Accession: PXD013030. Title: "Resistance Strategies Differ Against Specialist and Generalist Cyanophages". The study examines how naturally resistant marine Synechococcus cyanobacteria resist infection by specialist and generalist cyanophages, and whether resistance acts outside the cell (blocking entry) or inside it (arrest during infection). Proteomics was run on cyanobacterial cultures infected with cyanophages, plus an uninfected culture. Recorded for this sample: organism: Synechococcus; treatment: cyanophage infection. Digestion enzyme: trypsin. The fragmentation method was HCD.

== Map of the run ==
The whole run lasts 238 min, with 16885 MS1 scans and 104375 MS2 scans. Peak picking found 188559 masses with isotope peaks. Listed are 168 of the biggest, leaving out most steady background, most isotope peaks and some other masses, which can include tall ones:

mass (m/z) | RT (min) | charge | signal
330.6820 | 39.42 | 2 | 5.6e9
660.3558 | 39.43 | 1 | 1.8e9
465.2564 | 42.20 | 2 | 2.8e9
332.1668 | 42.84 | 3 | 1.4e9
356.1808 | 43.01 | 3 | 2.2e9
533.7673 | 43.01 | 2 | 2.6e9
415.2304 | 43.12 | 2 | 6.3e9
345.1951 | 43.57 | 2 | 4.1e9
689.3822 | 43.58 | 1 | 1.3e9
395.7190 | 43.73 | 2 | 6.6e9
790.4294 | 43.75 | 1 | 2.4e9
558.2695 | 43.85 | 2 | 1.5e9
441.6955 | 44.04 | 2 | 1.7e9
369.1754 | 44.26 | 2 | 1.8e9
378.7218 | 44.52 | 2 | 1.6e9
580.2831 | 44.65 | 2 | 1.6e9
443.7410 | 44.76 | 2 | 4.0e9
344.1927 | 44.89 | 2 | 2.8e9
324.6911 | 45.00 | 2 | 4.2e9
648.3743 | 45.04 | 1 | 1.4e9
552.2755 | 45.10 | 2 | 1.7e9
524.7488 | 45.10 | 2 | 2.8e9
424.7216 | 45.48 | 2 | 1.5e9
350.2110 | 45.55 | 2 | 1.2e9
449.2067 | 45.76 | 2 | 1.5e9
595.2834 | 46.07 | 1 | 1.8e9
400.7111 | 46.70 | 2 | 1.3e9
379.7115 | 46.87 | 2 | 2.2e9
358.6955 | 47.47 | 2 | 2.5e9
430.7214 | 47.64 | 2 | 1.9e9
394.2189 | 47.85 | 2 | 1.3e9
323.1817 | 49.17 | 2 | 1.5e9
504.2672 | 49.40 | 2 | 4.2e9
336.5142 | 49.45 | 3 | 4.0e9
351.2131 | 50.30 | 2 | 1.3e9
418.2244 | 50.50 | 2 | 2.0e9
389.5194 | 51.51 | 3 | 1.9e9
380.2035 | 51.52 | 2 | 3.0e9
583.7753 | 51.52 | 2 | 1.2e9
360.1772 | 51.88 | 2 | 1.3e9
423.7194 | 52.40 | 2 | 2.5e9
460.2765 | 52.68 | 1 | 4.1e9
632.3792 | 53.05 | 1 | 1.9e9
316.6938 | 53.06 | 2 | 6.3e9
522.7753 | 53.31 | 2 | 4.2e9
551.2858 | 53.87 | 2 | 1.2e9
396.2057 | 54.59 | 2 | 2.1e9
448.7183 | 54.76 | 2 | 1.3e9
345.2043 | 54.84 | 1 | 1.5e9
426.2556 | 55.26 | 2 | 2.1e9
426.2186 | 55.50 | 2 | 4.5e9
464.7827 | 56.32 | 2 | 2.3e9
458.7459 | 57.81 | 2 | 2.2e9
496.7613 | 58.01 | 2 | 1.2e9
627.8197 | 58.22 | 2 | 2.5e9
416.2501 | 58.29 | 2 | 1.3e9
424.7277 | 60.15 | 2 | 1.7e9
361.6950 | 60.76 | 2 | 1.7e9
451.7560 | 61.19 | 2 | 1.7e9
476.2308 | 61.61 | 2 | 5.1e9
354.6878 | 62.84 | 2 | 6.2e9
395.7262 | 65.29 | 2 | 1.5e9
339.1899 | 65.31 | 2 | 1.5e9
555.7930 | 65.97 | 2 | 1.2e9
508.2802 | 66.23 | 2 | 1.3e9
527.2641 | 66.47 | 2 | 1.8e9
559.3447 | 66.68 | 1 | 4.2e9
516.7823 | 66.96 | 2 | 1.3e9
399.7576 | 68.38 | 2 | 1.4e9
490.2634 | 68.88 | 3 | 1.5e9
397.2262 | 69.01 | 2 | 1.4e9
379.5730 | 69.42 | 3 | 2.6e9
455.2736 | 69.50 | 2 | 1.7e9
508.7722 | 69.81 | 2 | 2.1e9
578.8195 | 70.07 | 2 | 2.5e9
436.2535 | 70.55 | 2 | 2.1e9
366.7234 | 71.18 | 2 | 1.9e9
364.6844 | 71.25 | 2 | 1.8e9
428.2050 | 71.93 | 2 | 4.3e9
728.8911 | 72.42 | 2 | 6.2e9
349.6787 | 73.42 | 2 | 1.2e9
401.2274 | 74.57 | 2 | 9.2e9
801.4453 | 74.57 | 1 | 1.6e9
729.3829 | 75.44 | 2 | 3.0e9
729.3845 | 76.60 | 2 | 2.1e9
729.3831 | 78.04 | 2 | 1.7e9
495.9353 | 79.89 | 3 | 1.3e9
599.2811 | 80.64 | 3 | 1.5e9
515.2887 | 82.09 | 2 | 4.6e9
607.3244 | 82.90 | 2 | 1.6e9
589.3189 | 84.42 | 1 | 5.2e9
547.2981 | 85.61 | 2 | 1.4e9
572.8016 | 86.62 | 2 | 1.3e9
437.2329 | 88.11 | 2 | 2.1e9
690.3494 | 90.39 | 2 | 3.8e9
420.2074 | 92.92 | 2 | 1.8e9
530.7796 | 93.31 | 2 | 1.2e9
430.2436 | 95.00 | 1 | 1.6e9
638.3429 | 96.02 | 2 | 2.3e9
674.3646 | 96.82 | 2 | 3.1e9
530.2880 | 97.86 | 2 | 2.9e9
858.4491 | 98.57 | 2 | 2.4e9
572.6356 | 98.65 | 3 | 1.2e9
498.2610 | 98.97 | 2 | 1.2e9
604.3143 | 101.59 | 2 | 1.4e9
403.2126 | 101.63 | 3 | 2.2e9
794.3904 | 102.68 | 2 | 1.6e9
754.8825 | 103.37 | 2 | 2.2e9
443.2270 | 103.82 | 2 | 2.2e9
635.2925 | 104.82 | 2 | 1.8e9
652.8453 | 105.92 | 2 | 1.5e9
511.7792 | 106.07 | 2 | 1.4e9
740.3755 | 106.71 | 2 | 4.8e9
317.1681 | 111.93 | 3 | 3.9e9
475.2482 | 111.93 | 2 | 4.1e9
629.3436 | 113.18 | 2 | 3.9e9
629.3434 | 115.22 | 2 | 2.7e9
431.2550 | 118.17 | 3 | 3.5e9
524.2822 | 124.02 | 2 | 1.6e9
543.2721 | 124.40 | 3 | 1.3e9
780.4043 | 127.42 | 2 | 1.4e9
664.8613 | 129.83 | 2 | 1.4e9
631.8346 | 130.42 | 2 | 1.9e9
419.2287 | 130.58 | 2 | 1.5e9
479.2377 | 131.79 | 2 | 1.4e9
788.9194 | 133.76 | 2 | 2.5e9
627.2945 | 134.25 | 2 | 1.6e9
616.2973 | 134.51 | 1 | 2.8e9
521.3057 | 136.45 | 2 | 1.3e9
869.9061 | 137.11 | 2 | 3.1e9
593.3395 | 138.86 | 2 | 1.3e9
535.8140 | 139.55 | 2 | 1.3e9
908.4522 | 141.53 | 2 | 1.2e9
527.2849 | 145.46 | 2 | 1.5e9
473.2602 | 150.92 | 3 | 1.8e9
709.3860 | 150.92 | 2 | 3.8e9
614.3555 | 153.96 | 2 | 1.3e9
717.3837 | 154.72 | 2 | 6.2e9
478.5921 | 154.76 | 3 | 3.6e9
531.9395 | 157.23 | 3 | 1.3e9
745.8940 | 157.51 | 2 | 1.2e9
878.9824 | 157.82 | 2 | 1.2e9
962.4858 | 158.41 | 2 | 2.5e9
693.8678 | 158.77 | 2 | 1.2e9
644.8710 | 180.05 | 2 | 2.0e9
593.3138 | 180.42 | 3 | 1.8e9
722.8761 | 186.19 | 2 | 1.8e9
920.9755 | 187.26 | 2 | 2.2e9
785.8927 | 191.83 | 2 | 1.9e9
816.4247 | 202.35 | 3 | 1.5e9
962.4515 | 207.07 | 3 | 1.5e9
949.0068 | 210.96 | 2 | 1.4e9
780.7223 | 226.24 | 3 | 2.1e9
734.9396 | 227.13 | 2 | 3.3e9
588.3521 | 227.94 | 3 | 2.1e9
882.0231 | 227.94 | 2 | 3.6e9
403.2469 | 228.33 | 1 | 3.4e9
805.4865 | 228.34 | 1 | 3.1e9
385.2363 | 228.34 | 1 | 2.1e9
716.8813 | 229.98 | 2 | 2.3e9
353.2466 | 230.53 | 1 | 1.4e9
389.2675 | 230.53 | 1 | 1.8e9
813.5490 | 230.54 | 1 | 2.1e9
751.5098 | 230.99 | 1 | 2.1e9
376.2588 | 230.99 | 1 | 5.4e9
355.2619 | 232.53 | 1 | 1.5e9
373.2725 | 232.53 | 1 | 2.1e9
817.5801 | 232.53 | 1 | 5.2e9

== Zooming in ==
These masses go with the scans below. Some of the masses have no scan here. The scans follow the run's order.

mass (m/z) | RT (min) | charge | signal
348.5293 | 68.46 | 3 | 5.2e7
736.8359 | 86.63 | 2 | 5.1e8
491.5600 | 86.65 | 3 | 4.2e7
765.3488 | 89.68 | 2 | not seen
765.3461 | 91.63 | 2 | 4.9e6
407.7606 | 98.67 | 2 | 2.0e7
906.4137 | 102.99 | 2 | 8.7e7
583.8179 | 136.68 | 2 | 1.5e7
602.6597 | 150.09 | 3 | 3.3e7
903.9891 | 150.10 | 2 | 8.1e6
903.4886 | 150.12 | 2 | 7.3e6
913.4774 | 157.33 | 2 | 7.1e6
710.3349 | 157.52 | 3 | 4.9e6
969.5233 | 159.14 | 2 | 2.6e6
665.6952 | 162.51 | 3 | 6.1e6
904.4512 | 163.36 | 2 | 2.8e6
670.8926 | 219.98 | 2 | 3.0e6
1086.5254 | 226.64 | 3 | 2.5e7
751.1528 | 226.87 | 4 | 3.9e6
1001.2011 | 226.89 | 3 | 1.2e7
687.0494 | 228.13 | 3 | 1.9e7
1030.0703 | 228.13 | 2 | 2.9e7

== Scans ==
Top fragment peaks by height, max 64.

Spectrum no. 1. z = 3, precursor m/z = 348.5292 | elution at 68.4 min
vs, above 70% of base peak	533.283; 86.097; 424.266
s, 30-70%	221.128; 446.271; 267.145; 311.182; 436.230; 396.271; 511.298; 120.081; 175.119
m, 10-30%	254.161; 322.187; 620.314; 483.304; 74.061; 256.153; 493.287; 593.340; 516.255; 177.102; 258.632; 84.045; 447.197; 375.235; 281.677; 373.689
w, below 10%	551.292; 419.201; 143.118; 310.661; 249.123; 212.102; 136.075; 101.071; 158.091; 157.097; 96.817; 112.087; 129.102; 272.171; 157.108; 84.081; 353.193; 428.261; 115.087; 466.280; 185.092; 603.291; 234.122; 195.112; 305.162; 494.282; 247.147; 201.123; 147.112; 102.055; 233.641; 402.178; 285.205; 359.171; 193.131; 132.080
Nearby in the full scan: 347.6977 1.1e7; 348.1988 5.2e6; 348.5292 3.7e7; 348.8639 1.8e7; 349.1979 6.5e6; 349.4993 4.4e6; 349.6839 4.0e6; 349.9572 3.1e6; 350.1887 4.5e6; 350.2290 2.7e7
Fragment annotation:
86.10  L/I immonium
112.09  R-17 immonium
120.08  F immonium
157.10  int. SP-28
157.11  y1-18
158.09  y1-17
175.12  y1
185.09  int. SP
201.12  int. IS
212.10  int. PN
247.15  b5-18^2+
254.16  b2
256.15  b5^2+
258.63  y4-17^2+
267.15  y4^2+
305.16  y2-17
310.66  y5^2+
311.18  b3
322.19  y2
359.17  int. PNF
396.27  a4
419.20  y3-17
424.27  b4
436.23  y3
483.30  a5
493.29  b5-18
511.30  b5
516.26  y4-17
533.28  y4
603.29  y5-17
620.31  y5
Rank 1: RPGISPNFR
Confidence: 99%

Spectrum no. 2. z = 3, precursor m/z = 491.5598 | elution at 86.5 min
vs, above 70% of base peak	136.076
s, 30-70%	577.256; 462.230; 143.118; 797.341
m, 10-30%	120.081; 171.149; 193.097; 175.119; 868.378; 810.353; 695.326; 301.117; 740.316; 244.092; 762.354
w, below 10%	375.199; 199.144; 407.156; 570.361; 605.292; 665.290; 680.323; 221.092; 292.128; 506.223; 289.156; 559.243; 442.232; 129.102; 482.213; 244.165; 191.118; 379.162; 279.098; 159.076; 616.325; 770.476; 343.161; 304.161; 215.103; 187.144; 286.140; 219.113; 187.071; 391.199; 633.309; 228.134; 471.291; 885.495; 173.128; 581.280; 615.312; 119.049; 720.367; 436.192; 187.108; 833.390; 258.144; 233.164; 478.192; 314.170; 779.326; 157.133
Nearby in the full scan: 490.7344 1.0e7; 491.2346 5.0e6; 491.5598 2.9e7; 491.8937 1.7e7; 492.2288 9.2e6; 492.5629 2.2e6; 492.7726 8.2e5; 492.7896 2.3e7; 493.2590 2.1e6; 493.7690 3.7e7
Fragment annotation:
136.08  Y immonium
159.08  int. SA
171.15  a2
175.12  y1
187.07  int. DA
187.11  int. VD-28
193.10  int. GY-28
199.14  b2
215.10  int. VD
221.09  int. GY
244.09  int. DAG
279.10  int. YD
286.14  int. VDA
292.13  int. AGY
304.16  y2
314.17  b3
343.16  int. VDAG
375.20  y3
407.16  int. DAGY
442.23  b5
462.23  y4
559.24  y5-18
577.26  y5
605.29  b6
740.32  y6
779.33  y7-18
797.34  y7
868.38  y8
Rank 1: VVDAGYAGYDSAER
Confidence: 99%

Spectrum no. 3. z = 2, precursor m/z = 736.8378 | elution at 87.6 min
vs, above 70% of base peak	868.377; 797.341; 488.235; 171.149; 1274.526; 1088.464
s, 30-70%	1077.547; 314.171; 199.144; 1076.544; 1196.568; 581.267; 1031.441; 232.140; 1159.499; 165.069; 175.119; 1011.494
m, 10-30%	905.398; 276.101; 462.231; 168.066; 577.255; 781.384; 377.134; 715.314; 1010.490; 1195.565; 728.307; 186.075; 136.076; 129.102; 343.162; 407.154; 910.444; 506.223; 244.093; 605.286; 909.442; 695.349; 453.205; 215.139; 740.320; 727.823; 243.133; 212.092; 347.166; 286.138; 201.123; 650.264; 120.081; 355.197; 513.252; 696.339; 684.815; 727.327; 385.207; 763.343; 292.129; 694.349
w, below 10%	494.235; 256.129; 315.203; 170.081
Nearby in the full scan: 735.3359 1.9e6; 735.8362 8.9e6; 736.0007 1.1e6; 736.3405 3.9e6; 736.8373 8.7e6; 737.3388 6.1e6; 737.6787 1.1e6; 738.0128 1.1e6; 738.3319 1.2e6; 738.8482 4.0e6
Same neutral mass as scan 2, at another charge. Shared peaks include scan 2's b3, b6, y1, y4, y5, y6, y7 and y8.
Fragment annotation:
136.08  Y immonium
171.15  a2
175.12  y1
199.14  b2
244.09  int. DAG
286.14  int. VDA
292.13  int. AGY
314.17  b3
343.16  int. VDAG
385.21  b4
407.15  int. DAGY
462.23  y4
577.26  y5
605.29  b6
727.82  prec-18^2+
740.32  y6
797.34  y7
868.38  y8
1031.44  y9
1088.46  y10
1159.50  y11
1274.53  y12
Rank 1: VVDAGYAGYDSAER
Confidence: 99%

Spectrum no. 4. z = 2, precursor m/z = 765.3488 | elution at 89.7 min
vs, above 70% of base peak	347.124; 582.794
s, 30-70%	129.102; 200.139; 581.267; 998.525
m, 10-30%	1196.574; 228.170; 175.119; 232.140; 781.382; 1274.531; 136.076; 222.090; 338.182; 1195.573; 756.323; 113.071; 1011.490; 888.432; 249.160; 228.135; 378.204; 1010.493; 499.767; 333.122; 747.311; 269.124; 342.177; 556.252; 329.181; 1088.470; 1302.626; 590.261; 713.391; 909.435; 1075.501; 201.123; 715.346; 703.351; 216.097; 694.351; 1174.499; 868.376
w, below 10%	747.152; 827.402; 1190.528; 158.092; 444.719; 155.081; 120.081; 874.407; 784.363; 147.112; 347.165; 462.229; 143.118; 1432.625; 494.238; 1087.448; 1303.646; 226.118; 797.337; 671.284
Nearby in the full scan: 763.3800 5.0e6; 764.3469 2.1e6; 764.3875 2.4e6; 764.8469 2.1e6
Fragment annotation:
129.10  a1
136.08  Y immonium
158.09  y1-17
175.12  y1
228.17  a2
462.23  y4
715.35  b7-18
797.34  y7
868.38  y8
1088.47  y10
1274.53  y12
Rank 1: (+57.02)-VVDAGYAGYDSAER
Confidence: 35%

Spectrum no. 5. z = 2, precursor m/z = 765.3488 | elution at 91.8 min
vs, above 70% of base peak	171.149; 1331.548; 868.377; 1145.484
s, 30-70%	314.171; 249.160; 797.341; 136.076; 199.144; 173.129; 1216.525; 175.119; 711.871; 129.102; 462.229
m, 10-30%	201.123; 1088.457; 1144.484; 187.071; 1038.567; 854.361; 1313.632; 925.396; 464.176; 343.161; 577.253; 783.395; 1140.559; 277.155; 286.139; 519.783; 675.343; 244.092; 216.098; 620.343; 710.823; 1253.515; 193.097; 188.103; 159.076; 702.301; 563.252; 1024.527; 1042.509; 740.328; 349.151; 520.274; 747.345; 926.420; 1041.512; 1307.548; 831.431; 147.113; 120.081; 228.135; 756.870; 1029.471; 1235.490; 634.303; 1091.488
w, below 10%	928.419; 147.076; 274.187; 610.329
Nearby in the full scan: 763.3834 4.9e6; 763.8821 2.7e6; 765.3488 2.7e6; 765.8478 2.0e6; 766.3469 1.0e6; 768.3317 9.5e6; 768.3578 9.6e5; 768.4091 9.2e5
Fragment annotation: -
Rank 1: none found

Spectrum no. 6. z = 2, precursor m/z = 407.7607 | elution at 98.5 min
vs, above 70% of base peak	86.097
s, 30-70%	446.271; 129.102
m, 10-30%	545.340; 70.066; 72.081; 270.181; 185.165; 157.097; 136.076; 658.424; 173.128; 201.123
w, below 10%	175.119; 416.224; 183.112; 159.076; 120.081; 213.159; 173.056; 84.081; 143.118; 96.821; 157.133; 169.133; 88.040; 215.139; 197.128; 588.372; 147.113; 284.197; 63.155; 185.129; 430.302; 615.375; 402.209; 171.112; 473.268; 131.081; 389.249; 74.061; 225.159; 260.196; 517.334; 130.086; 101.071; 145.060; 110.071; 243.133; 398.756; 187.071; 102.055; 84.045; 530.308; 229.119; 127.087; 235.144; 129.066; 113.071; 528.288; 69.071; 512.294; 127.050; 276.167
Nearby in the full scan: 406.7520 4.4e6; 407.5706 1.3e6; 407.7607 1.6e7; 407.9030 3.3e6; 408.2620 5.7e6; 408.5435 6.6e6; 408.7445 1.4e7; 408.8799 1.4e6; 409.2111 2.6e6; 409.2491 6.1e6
Fragment annotation:
72.08  V immonium
74.06  T immonium
86.10  L/I immonium
129.10  a2
143.12  int. GL-28
157.10  b2
171.11  int. GL
175.12  y1
185.17  int. VL-28
197.13  int. LT-18
213.16  int. VL
215.14  int. LT
270.18  b3
276.17  y2
389.25  y3
398.76  prec-18^2+
446.27  y4
545.34  y5
658.42  y6
Rank 1: GVLVGLTR
Confidence: 99%

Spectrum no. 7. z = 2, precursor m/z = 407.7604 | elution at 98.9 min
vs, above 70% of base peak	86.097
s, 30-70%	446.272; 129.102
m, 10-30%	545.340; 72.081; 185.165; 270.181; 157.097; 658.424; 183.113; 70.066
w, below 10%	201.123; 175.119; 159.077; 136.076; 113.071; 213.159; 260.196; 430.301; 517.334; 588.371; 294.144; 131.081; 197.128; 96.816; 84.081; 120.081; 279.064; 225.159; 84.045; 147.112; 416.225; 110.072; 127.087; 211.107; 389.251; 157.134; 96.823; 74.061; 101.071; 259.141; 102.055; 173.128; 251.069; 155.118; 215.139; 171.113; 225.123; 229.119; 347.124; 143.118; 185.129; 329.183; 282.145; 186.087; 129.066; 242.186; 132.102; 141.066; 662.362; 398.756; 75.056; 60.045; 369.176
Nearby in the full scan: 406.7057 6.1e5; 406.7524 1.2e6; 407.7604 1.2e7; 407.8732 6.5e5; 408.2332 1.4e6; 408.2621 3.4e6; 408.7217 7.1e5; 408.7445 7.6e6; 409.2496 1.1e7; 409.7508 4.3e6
Same precursor as scan 6 and at about the same time. Recurring here: scan 6's b2, b3, y1, y3, y4, y5 and y6.
Fragment annotation:
72.08  V immonium
74.06  T immonium
86.10  L/I immonium
129.10  a2
143.12  int. GL-28
157.10  b2
171.11  int. GL
175.12  y1
185.17  int. VL-28
197.13  int. LT-18
213.16  int. VL
215.14  int. LT
242.19  a3
259.14  y2-17
270.18  b3
389.25  y3
398.76  prec-18^2+
446.27  y4
545.34  y5
658.42  y6
Rank 1: GVLVGLTR
Confidence: 99%

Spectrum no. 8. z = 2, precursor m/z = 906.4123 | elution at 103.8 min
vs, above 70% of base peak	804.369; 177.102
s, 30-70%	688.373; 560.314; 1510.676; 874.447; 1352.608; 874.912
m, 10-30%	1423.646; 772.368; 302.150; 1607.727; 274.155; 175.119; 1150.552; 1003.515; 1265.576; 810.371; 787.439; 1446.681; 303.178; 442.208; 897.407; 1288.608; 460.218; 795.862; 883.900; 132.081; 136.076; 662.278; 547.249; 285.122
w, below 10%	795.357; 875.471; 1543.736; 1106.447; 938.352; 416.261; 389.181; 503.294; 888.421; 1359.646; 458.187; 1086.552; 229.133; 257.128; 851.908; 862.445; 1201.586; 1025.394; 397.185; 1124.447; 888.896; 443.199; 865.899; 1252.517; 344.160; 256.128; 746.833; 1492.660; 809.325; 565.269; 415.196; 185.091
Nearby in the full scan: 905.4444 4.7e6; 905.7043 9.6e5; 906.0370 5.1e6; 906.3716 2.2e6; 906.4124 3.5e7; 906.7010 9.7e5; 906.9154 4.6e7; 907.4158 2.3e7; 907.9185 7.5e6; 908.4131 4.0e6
Fragment annotation: -
Rank 1: no confident match

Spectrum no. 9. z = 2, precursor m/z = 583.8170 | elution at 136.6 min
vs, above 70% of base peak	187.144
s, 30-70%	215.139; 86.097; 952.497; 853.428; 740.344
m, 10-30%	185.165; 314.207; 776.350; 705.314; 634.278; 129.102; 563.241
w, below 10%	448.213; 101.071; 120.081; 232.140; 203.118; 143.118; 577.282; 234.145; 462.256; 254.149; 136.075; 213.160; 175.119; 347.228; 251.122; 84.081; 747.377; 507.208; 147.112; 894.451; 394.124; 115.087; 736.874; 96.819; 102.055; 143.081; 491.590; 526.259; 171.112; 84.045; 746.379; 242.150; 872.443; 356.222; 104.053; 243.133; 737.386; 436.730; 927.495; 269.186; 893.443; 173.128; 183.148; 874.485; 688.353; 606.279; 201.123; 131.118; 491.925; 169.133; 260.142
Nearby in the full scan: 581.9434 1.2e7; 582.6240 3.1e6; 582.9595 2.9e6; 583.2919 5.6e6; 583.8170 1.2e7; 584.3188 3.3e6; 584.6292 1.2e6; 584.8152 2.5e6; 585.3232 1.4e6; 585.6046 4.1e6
Fragment annotation:
84.08  K-17 immonium
86.10  L/I immonium
129.10  y1-18
136.08  Y immonium
147.11  y1
173.13  int. LS-28
185.17  int. LV-28
187.14  a2
201.12  int. LS
213.16  int. LV
215.14  b2
234.15  y2
314.21  b3
347.23  y3
394.12  int. YDD
462.26  y4
507.21  int. IYDD
577.28  y5
740.34  y6
853.43  y7
952.50  y8
Rank 1: TLVIYDDLSK
Confidence: 99%

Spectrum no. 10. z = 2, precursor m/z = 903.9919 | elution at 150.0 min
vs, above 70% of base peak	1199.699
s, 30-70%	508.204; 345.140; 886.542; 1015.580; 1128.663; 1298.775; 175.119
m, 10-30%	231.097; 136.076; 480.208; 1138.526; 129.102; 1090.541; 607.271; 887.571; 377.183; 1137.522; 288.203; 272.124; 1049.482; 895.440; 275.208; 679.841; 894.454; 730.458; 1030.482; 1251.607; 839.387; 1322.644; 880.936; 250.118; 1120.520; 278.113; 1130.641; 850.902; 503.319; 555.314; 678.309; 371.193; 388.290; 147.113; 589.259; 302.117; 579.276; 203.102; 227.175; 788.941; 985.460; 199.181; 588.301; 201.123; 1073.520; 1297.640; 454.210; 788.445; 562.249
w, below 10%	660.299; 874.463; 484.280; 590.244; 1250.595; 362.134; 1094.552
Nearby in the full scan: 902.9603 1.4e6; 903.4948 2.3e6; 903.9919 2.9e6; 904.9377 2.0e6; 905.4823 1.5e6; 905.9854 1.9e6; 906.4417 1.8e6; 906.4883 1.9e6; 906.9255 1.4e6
Fragment annotation:
129.10  y1-18
136.08  Y immonium
147.11  y1
203.10  a2
231.10  b2
250.12  int. NY-28
275.21  y2
278.11  int. NY
345.14  b3
371.19  int. ALEG
377.18  int. NYV
388.29  y3
480.21  a4
503.32  y4
508.20  b4
579.28  a5
589.26  b5-18
590.24  b5-17
607.27  b5
660.30  b6-18
678.31  b6
788.45  y14^2+
788.94  y14^2+ iso1
886.54  y8
1015.58  y9
1128.66  y10
1199.70  y11
1298.78  y12
Rank 1: TENYVALEGVNLDIKK isolated at M+1
Confidence: 99%

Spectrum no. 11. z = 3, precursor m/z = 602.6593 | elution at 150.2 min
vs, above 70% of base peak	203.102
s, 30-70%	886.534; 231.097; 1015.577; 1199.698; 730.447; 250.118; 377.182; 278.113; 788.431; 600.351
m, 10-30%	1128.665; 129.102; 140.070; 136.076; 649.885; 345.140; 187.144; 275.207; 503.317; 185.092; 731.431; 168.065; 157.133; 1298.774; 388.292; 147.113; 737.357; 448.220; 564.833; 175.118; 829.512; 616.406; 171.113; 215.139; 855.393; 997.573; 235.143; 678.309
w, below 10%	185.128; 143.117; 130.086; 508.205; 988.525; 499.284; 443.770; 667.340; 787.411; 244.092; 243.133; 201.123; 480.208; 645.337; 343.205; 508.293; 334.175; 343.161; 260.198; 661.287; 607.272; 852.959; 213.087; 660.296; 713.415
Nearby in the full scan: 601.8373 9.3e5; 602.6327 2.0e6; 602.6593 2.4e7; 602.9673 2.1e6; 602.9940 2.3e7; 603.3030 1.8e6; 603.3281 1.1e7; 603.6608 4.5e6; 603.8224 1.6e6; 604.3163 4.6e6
Fragment annotation:
129.10  y1-18
130.09  y1-17
136.08  Y immonium
143.12  int. VA-28
147.11  y1
157.13  int. AL-28
171.11  int. VA
185.13  int. AL
203.10  a2
213.09  b2-18
215.14  int. LE-28
231.10  b2
243.13  int. LE
244.09  int. EN
250.12  int. NY-28
275.21  y2
278.11  int. NY
334.18  int. YVA
343.16  int. NLD
345.14  b3
377.18  int. NYV
388.29  y3
443.77  y8^2+
448.22  int. NYVA
480.21  a4
499.28  y9-18^2+
503.32  y4
508.21  b4
508.29  y9^2+
564.83  y10^2+
600.35  y11^2+
607.27  b5
616.41  y5
649.89  y12^2+
660.30  b6-18
661.29  b6-17
678.31  b6
713.42  y6-17
730.45  y6
788.43  y14^2+
829.51  y7
852.96  y15^2+
886.53  y8
997.57  y9-18
1015.58  y9
1128.67  y10
1199.70  y11
1298.77  y12
Rank 1: TENYVALEGVNLDIKK
Confidence: 99%

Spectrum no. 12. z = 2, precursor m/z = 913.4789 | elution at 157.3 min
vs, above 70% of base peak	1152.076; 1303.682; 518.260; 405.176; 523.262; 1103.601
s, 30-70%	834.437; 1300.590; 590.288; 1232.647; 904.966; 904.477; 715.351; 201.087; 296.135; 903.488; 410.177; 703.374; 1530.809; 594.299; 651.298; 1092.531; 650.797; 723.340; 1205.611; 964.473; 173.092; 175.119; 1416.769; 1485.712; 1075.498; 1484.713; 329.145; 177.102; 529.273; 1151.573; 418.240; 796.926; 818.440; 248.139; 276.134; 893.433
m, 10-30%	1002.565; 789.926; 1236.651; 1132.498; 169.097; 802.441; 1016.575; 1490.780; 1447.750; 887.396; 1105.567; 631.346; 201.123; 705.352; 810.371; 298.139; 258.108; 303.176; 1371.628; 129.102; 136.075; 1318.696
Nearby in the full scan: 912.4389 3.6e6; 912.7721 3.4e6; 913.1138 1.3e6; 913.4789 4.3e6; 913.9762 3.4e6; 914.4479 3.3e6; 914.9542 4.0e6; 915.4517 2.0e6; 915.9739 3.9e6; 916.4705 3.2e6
Fragment annotation:
173.09  int. AE-28
175.12  y1
201.09  int. AE
201.12  int. SL
296.14  b3
410.18  b4
418.24  y4
523.26  b5
590.29  y6
594.30  b6
703.37  y7
723.34  b7
802.44  y8
810.37  b8
834.44  y16^2+
903.49  y9
904.97  prec-17^2+
1016.58  y10
1103.60  y11
1105.57  b11-18
1232.65  y12
1236.65  b12
1303.68  y13
1416.77  y14
1530.81  y15
Rank 1: TGHNLAESLTVIGDVSGR
Confidence: 90%

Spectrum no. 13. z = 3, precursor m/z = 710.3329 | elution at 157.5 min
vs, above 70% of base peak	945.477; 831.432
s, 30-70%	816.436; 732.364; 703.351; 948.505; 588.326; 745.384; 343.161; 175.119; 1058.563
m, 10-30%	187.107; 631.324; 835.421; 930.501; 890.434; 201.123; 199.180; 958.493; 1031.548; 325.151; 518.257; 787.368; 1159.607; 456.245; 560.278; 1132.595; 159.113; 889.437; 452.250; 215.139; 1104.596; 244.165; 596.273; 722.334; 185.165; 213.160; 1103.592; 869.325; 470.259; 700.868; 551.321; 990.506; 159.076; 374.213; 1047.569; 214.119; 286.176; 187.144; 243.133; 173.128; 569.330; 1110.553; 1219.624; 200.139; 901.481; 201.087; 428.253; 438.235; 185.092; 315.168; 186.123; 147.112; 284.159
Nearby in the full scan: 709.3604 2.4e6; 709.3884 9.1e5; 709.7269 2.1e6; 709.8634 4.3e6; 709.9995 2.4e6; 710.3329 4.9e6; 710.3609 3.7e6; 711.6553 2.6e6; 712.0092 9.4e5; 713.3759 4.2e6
Fragment annotation:
175.12  y1
518.26  y4
745.38  y6
901.48  y8
958.49  y9
Rank 1: YGADTVM(+15.99)DLSTGGVNLDEVR isolated at M+1
Confidence: 90%

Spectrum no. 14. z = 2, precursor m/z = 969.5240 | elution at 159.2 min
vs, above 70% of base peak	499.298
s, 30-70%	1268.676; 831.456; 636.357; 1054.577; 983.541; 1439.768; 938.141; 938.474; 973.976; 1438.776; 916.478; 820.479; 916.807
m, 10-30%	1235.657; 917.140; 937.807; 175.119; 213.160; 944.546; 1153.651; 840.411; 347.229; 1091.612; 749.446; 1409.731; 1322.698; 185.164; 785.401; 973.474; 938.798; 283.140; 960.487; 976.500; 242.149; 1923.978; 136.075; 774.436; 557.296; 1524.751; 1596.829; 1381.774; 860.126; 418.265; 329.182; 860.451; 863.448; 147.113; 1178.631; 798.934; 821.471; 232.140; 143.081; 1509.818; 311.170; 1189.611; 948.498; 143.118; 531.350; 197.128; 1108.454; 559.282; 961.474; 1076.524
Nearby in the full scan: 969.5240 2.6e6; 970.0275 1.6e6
Fragment annotation:
136.08  Y immonium
175.12  y1
185.16  a2
197.13  int. PV
213.16  b2
232.14  y2
242.15  int. AGI
329.18  int. SAGI
499.30  y5
557.30  b6
636.36  y6
749.45  y7
785.40  b8
798.93  y16^2+
820.48  y8
863.45  y17^2+
983.54  y9
1054.58  y10
1153.65  y11
1189.61  b12
1268.68  y12
1438.78  y14
1439.77  y14 iso1
1509.82  y15
Rank 1: VLESAGIDVAYAIHPVAGR
Confidence: 99%

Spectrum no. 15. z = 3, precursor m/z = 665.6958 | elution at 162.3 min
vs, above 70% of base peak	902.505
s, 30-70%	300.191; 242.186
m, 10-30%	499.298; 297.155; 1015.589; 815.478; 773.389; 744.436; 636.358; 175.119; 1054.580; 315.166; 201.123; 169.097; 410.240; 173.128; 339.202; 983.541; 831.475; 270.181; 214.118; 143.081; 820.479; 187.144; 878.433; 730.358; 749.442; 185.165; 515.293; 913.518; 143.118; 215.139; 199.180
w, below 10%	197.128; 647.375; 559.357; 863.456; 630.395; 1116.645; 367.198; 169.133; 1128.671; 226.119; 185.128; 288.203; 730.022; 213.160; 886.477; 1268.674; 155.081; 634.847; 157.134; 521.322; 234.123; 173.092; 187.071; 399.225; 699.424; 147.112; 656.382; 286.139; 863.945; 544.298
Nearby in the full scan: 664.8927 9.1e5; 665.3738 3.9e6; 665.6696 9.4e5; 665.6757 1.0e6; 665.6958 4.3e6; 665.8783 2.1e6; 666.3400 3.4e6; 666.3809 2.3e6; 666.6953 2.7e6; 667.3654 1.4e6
Relative to scan 14, this peptide measures about 57.03 Da heavier. The peaks in common include scan 14's y5, y6, y7, y8, y9, y10, y12 and y17^2+.
Fragment annotation:
175.12  y1
242.19  a2
270.18  b2
286.14  int. GID
399.23  b3
499.30  y5
634.85  y12^2+
636.36  y6
749.44  y7
820.48  y8
863.46  y17^2+
983.54  y9
1054.58  y10
1268.67  y12
Rank 1: (+57.02)-VLESAGIDVAYAIHPVAGR
Confidence: 65%

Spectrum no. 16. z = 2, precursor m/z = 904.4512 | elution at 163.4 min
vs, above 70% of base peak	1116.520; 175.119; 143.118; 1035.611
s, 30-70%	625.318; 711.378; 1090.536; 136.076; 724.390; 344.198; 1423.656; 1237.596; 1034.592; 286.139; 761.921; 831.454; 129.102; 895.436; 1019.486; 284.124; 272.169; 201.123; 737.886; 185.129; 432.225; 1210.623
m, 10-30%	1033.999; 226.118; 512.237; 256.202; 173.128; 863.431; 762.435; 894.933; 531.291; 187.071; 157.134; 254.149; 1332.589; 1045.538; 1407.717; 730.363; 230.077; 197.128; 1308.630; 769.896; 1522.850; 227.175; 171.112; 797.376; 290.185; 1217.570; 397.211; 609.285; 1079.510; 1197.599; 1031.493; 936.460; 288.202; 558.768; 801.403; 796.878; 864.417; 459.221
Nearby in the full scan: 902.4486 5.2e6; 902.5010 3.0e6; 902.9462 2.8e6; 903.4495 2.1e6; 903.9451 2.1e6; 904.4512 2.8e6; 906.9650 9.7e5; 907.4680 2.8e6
Fragment annotation:
175.12  y1
197.13  b2-18
344.20  b3-18
558.77  y10^2+
609.29  y11^2+
625.32  y5
796.88  y14^2+
797.38  y14^2+ iso1
894.93  prec-18^2+
895.44  prec-17^2+
1019.49  y9
1116.52  y10
1217.57  y11
1332.59  y12
Rank 1: LTFLDTPGHEAFTAMR isolated at M+1
Confidence: 90%

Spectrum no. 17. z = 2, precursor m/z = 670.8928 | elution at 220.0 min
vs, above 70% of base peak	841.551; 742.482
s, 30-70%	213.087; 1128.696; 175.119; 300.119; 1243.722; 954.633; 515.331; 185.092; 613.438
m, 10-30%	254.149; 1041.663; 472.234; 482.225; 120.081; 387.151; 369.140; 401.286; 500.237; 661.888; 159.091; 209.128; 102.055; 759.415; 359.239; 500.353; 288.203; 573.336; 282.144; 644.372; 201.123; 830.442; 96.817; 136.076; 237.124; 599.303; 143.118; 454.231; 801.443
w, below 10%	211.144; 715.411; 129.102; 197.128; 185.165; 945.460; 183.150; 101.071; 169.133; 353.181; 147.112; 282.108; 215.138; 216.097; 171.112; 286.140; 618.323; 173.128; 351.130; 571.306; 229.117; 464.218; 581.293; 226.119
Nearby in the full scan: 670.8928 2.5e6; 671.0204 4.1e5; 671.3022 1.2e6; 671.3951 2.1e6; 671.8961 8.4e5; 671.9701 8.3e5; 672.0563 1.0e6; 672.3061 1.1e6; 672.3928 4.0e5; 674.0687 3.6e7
Fragment annotation:
102.06  E immonium
173.13  int. SL-28
175.12  y1
185.09  a2
201.12  int. SL
213.09  b2
229.12  int. VE
282.11  b3-18
288.20  y2
300.12  b3
369.14  b4-18
387.15  b4
401.29  y3
482.23  b5-18
500.24  b5
500.35  y4
571.31  a6
581.29  b6-18
599.30  b6
613.44  y5
661.89  prec-18^2+
742.48  y6
841.55  y7
954.63  y8
1041.66  y9
1128.70  y10
1243.72  y11
Rank 1: PDSSLVELVLLR
Confidence: 99%

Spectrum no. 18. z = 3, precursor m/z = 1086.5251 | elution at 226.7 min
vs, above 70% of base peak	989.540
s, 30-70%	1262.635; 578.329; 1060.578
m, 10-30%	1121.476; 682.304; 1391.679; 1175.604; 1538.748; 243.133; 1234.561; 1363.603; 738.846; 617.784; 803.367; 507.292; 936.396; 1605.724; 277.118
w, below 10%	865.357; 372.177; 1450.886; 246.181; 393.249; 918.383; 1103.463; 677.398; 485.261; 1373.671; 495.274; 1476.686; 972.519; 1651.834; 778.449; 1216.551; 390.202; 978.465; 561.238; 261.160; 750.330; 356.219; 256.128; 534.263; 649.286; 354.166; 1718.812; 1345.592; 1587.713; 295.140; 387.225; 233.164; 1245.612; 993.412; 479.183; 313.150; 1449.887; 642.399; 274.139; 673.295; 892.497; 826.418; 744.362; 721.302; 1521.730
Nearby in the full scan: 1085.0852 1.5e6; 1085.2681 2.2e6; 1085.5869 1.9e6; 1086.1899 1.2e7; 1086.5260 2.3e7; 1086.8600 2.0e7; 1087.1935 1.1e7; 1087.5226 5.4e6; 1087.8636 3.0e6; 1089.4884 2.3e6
Fragment annotation:
233.16  int. LF-28
243.13  int. IE
246.18  y2
256.13  b3-18
261.16  int. LF
274.14  b3
277.12  int. FE
295.14  int. PNT-18
313.15  int. PNT
354.17  int. ELE-18
356.22  int. IEL
372.18  int. ELE
387.23  b4
390.20  int. ELF
393.25  y3
485.26  int. IELE
495.27  y9^2+
507.29  y4
534.26  b5
578.33  y5
649.29  b6
677.40  y6
750.33  b7
778.45  y7
826.42  y15^2+
865.36  b8
918.38  b9-18
936.40  b9
972.52  y9-17
989.54  y9
993.41  b10
1060.58  y10
1103.46  b11-18
1121.48  b11
1175.60  y11
1216.55  b12-18
1234.56  b12
1245.61  y12-17
1262.64  y12
1345.59  b13-18
1363.60  b13
1373.67  y13-18
1391.68  y13
1476.69  b14
1521.73  y14-17
1538.75  y14
1587.71  b15-18
1605.72  b15
1651.83  y15
1718.81  b16
Rank 1: TTALM(+15.99)DTDAGQIELELFESDAPNTVANFVK isolated at M+1
Confidence: 99%

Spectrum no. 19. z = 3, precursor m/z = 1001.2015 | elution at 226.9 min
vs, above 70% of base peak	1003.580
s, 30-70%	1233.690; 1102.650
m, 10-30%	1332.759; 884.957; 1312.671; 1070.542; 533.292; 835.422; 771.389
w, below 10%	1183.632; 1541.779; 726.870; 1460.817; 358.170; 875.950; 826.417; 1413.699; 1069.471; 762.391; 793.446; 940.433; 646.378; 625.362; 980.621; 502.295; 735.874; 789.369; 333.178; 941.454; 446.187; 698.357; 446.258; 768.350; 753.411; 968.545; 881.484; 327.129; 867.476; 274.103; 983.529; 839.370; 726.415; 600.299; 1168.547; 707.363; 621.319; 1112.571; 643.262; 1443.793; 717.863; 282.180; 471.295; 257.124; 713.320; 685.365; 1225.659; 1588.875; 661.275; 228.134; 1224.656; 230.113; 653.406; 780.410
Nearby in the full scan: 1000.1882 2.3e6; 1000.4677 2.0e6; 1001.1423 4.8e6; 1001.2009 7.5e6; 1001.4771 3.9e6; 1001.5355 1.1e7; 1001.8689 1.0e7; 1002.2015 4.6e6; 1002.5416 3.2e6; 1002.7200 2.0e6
Fragment annotation:
228.13  int. QV
230.11  int. ATG
257.12  int. GAQ
274.10  b3
282.18  int. PAI
327.13  b4-18
333.18  y3
358.17  int. TGAQ
446.19  b5
446.26  y4
471.30  int. PLFL
502.30  y9^2+
533.29  y5
643.26  b8-18
646.38  y6
661.28  b8
698.36  b15-18^2+
707.36  b15^2+
726.87  b16-18^2+
735.87  b16^2+
762.39  b17-18^2+
771.39  b17^2+
789.37  b9
793.45  y7
826.42  b18-18^2+
835.42  b18^2+
875.95  b19-18^2+
884.96  b19^2+
940.43  b11-17
1003.58  y9
1070.54  b12
1102.65  y10
1183.63  b13
1233.69  y11
1312.67  b14
1332.76  y12
1443.79  y13-17
1460.82  y13
1541.78  b17
1588.88  y15
Rank 1: GDTATGGTKPAILETGAQVMVPLFLSIGEK
Confidence: 99%

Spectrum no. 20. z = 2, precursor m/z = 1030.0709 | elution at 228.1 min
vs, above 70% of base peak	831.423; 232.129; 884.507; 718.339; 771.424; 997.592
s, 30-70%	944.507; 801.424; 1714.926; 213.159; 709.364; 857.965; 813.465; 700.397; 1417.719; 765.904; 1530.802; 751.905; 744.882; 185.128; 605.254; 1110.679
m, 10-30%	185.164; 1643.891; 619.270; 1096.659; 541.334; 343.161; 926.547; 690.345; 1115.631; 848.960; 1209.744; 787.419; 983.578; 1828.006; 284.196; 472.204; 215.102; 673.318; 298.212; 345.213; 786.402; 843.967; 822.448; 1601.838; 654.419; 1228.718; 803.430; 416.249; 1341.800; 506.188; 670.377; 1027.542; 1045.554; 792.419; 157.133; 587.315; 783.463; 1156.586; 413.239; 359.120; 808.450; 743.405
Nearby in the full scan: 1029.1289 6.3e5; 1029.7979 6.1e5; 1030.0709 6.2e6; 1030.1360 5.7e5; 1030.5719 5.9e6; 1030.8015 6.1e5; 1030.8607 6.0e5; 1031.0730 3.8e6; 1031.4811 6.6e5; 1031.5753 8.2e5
Fragment annotation:
157.13  int. LA-28
185.13  int. LA
185.16  int. VL-28
213.16  int. VL
215.10  y2-17
232.13  y2
284.20  int. AIV
298.21  int. ILA
343.16  b4
345.21  y3
359.12  int. GGDE
413.24  int. DILA
416.25  y4
472.20  b5
619.27  b6
690.35  a7
709.36  b13^2+
718.34  b7
765.90  b14^2+
803.43  a8
822.45  b15^2+
831.42  b8
848.96  b16-18^2+
857.97  b16^2+
944.51  b9
1027.54  b10-18
1045.55  b10
1115.63  y10
1156.59  b11-18
1228.72  y11
1341.80  y12
1417.72  b13
1530.80  b14
1643.89  b15
1714.93  b16
1828.01  b17
Rank 1: LGGDEFVLLTEKDILAIVN
Confidence: 99%

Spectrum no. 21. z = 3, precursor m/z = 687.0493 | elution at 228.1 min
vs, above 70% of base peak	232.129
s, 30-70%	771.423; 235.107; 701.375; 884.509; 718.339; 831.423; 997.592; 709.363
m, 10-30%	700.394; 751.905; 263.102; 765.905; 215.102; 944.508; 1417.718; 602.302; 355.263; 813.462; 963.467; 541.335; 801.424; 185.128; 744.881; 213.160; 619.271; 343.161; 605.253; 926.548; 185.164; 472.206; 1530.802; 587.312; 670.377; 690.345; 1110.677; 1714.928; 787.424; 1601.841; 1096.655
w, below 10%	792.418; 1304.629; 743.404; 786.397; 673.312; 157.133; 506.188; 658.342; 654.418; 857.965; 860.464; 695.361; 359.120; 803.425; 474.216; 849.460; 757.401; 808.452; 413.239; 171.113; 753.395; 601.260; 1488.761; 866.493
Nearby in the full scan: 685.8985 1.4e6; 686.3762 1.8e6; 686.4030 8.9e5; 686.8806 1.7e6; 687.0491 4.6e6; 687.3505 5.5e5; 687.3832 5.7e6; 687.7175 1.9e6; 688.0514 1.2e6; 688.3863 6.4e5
The same neutral mass as scan 20, in a different charge state and at about the same time. The peaks in common include that scan's b9, b13, b13^2+, b14, b14^2+, b16, b16^2+ and y2.
Fragment annotation:
171.11  b2
215.10  y2-17
232.13  y2
343.16  b4
359.12  int. GGDE
413.24  int. DILA
472.21  b5
474.22  int. TEKD
601.26  b6-18
619.27  b6
690.35  a7
709.36  b13^2+
718.34  b7
765.91  b14^2+
803.43  a8
831.42  b8
849.46  b16-17^2+
857.97  b16^2+
944.51  b9
1417.72  b13
1530.80  b14
1714.93  b16
Rank 1: LGGDEFVLLTEKDILAIVN
Confidence: 98%

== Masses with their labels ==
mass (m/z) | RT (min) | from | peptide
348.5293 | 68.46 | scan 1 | RPGISPNFR
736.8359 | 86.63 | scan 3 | VVDAGYAGYDSAER
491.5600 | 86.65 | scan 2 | VVDAGYAGYDSAER
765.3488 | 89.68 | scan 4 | (+57.02)-VVDAGYAGYDSAER (only a guess)
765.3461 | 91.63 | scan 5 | unlabelled
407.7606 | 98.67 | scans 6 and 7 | GVLVGLTR
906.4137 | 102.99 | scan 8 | unlabelled
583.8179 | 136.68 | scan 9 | TLVIYDDLSK
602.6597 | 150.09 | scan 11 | TENYVALEGVNLDIKK
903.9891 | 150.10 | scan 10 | TENYVALEGVNLDIKK isolated at M+1
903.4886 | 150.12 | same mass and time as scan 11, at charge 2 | TENYVALEGVNLDIKK
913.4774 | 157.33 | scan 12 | TGHNLAESLTVIGDVSGR
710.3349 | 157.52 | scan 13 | YGADTVM(+15.99)DLSTGGVNLDEVR isolated at M+1
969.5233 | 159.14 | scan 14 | VLESAGIDVAYAIHPVAGR
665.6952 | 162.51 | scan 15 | (+57.02)-VLESAGIDVAYAIHPVAGR (uncertain)
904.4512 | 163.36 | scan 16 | LTFLDTPGHEAFTAMR isolated at M+1
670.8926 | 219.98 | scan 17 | PDSSLVELVLLR
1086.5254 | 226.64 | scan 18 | TTALM(+15.99)DTDAGQIELELFESDAPNTVANFVK isolated at M+1
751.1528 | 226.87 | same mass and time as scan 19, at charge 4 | GDTATGGTKPAILETGAQVMVPLFLSIGEK
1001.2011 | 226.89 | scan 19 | GDTATGGTKPAILETGAQVMVPLFLSIGEK
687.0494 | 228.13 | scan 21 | LGGDEFVLLTEKDILAIVN
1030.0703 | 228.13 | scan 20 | LGGDEFVLLTEKDILAIVN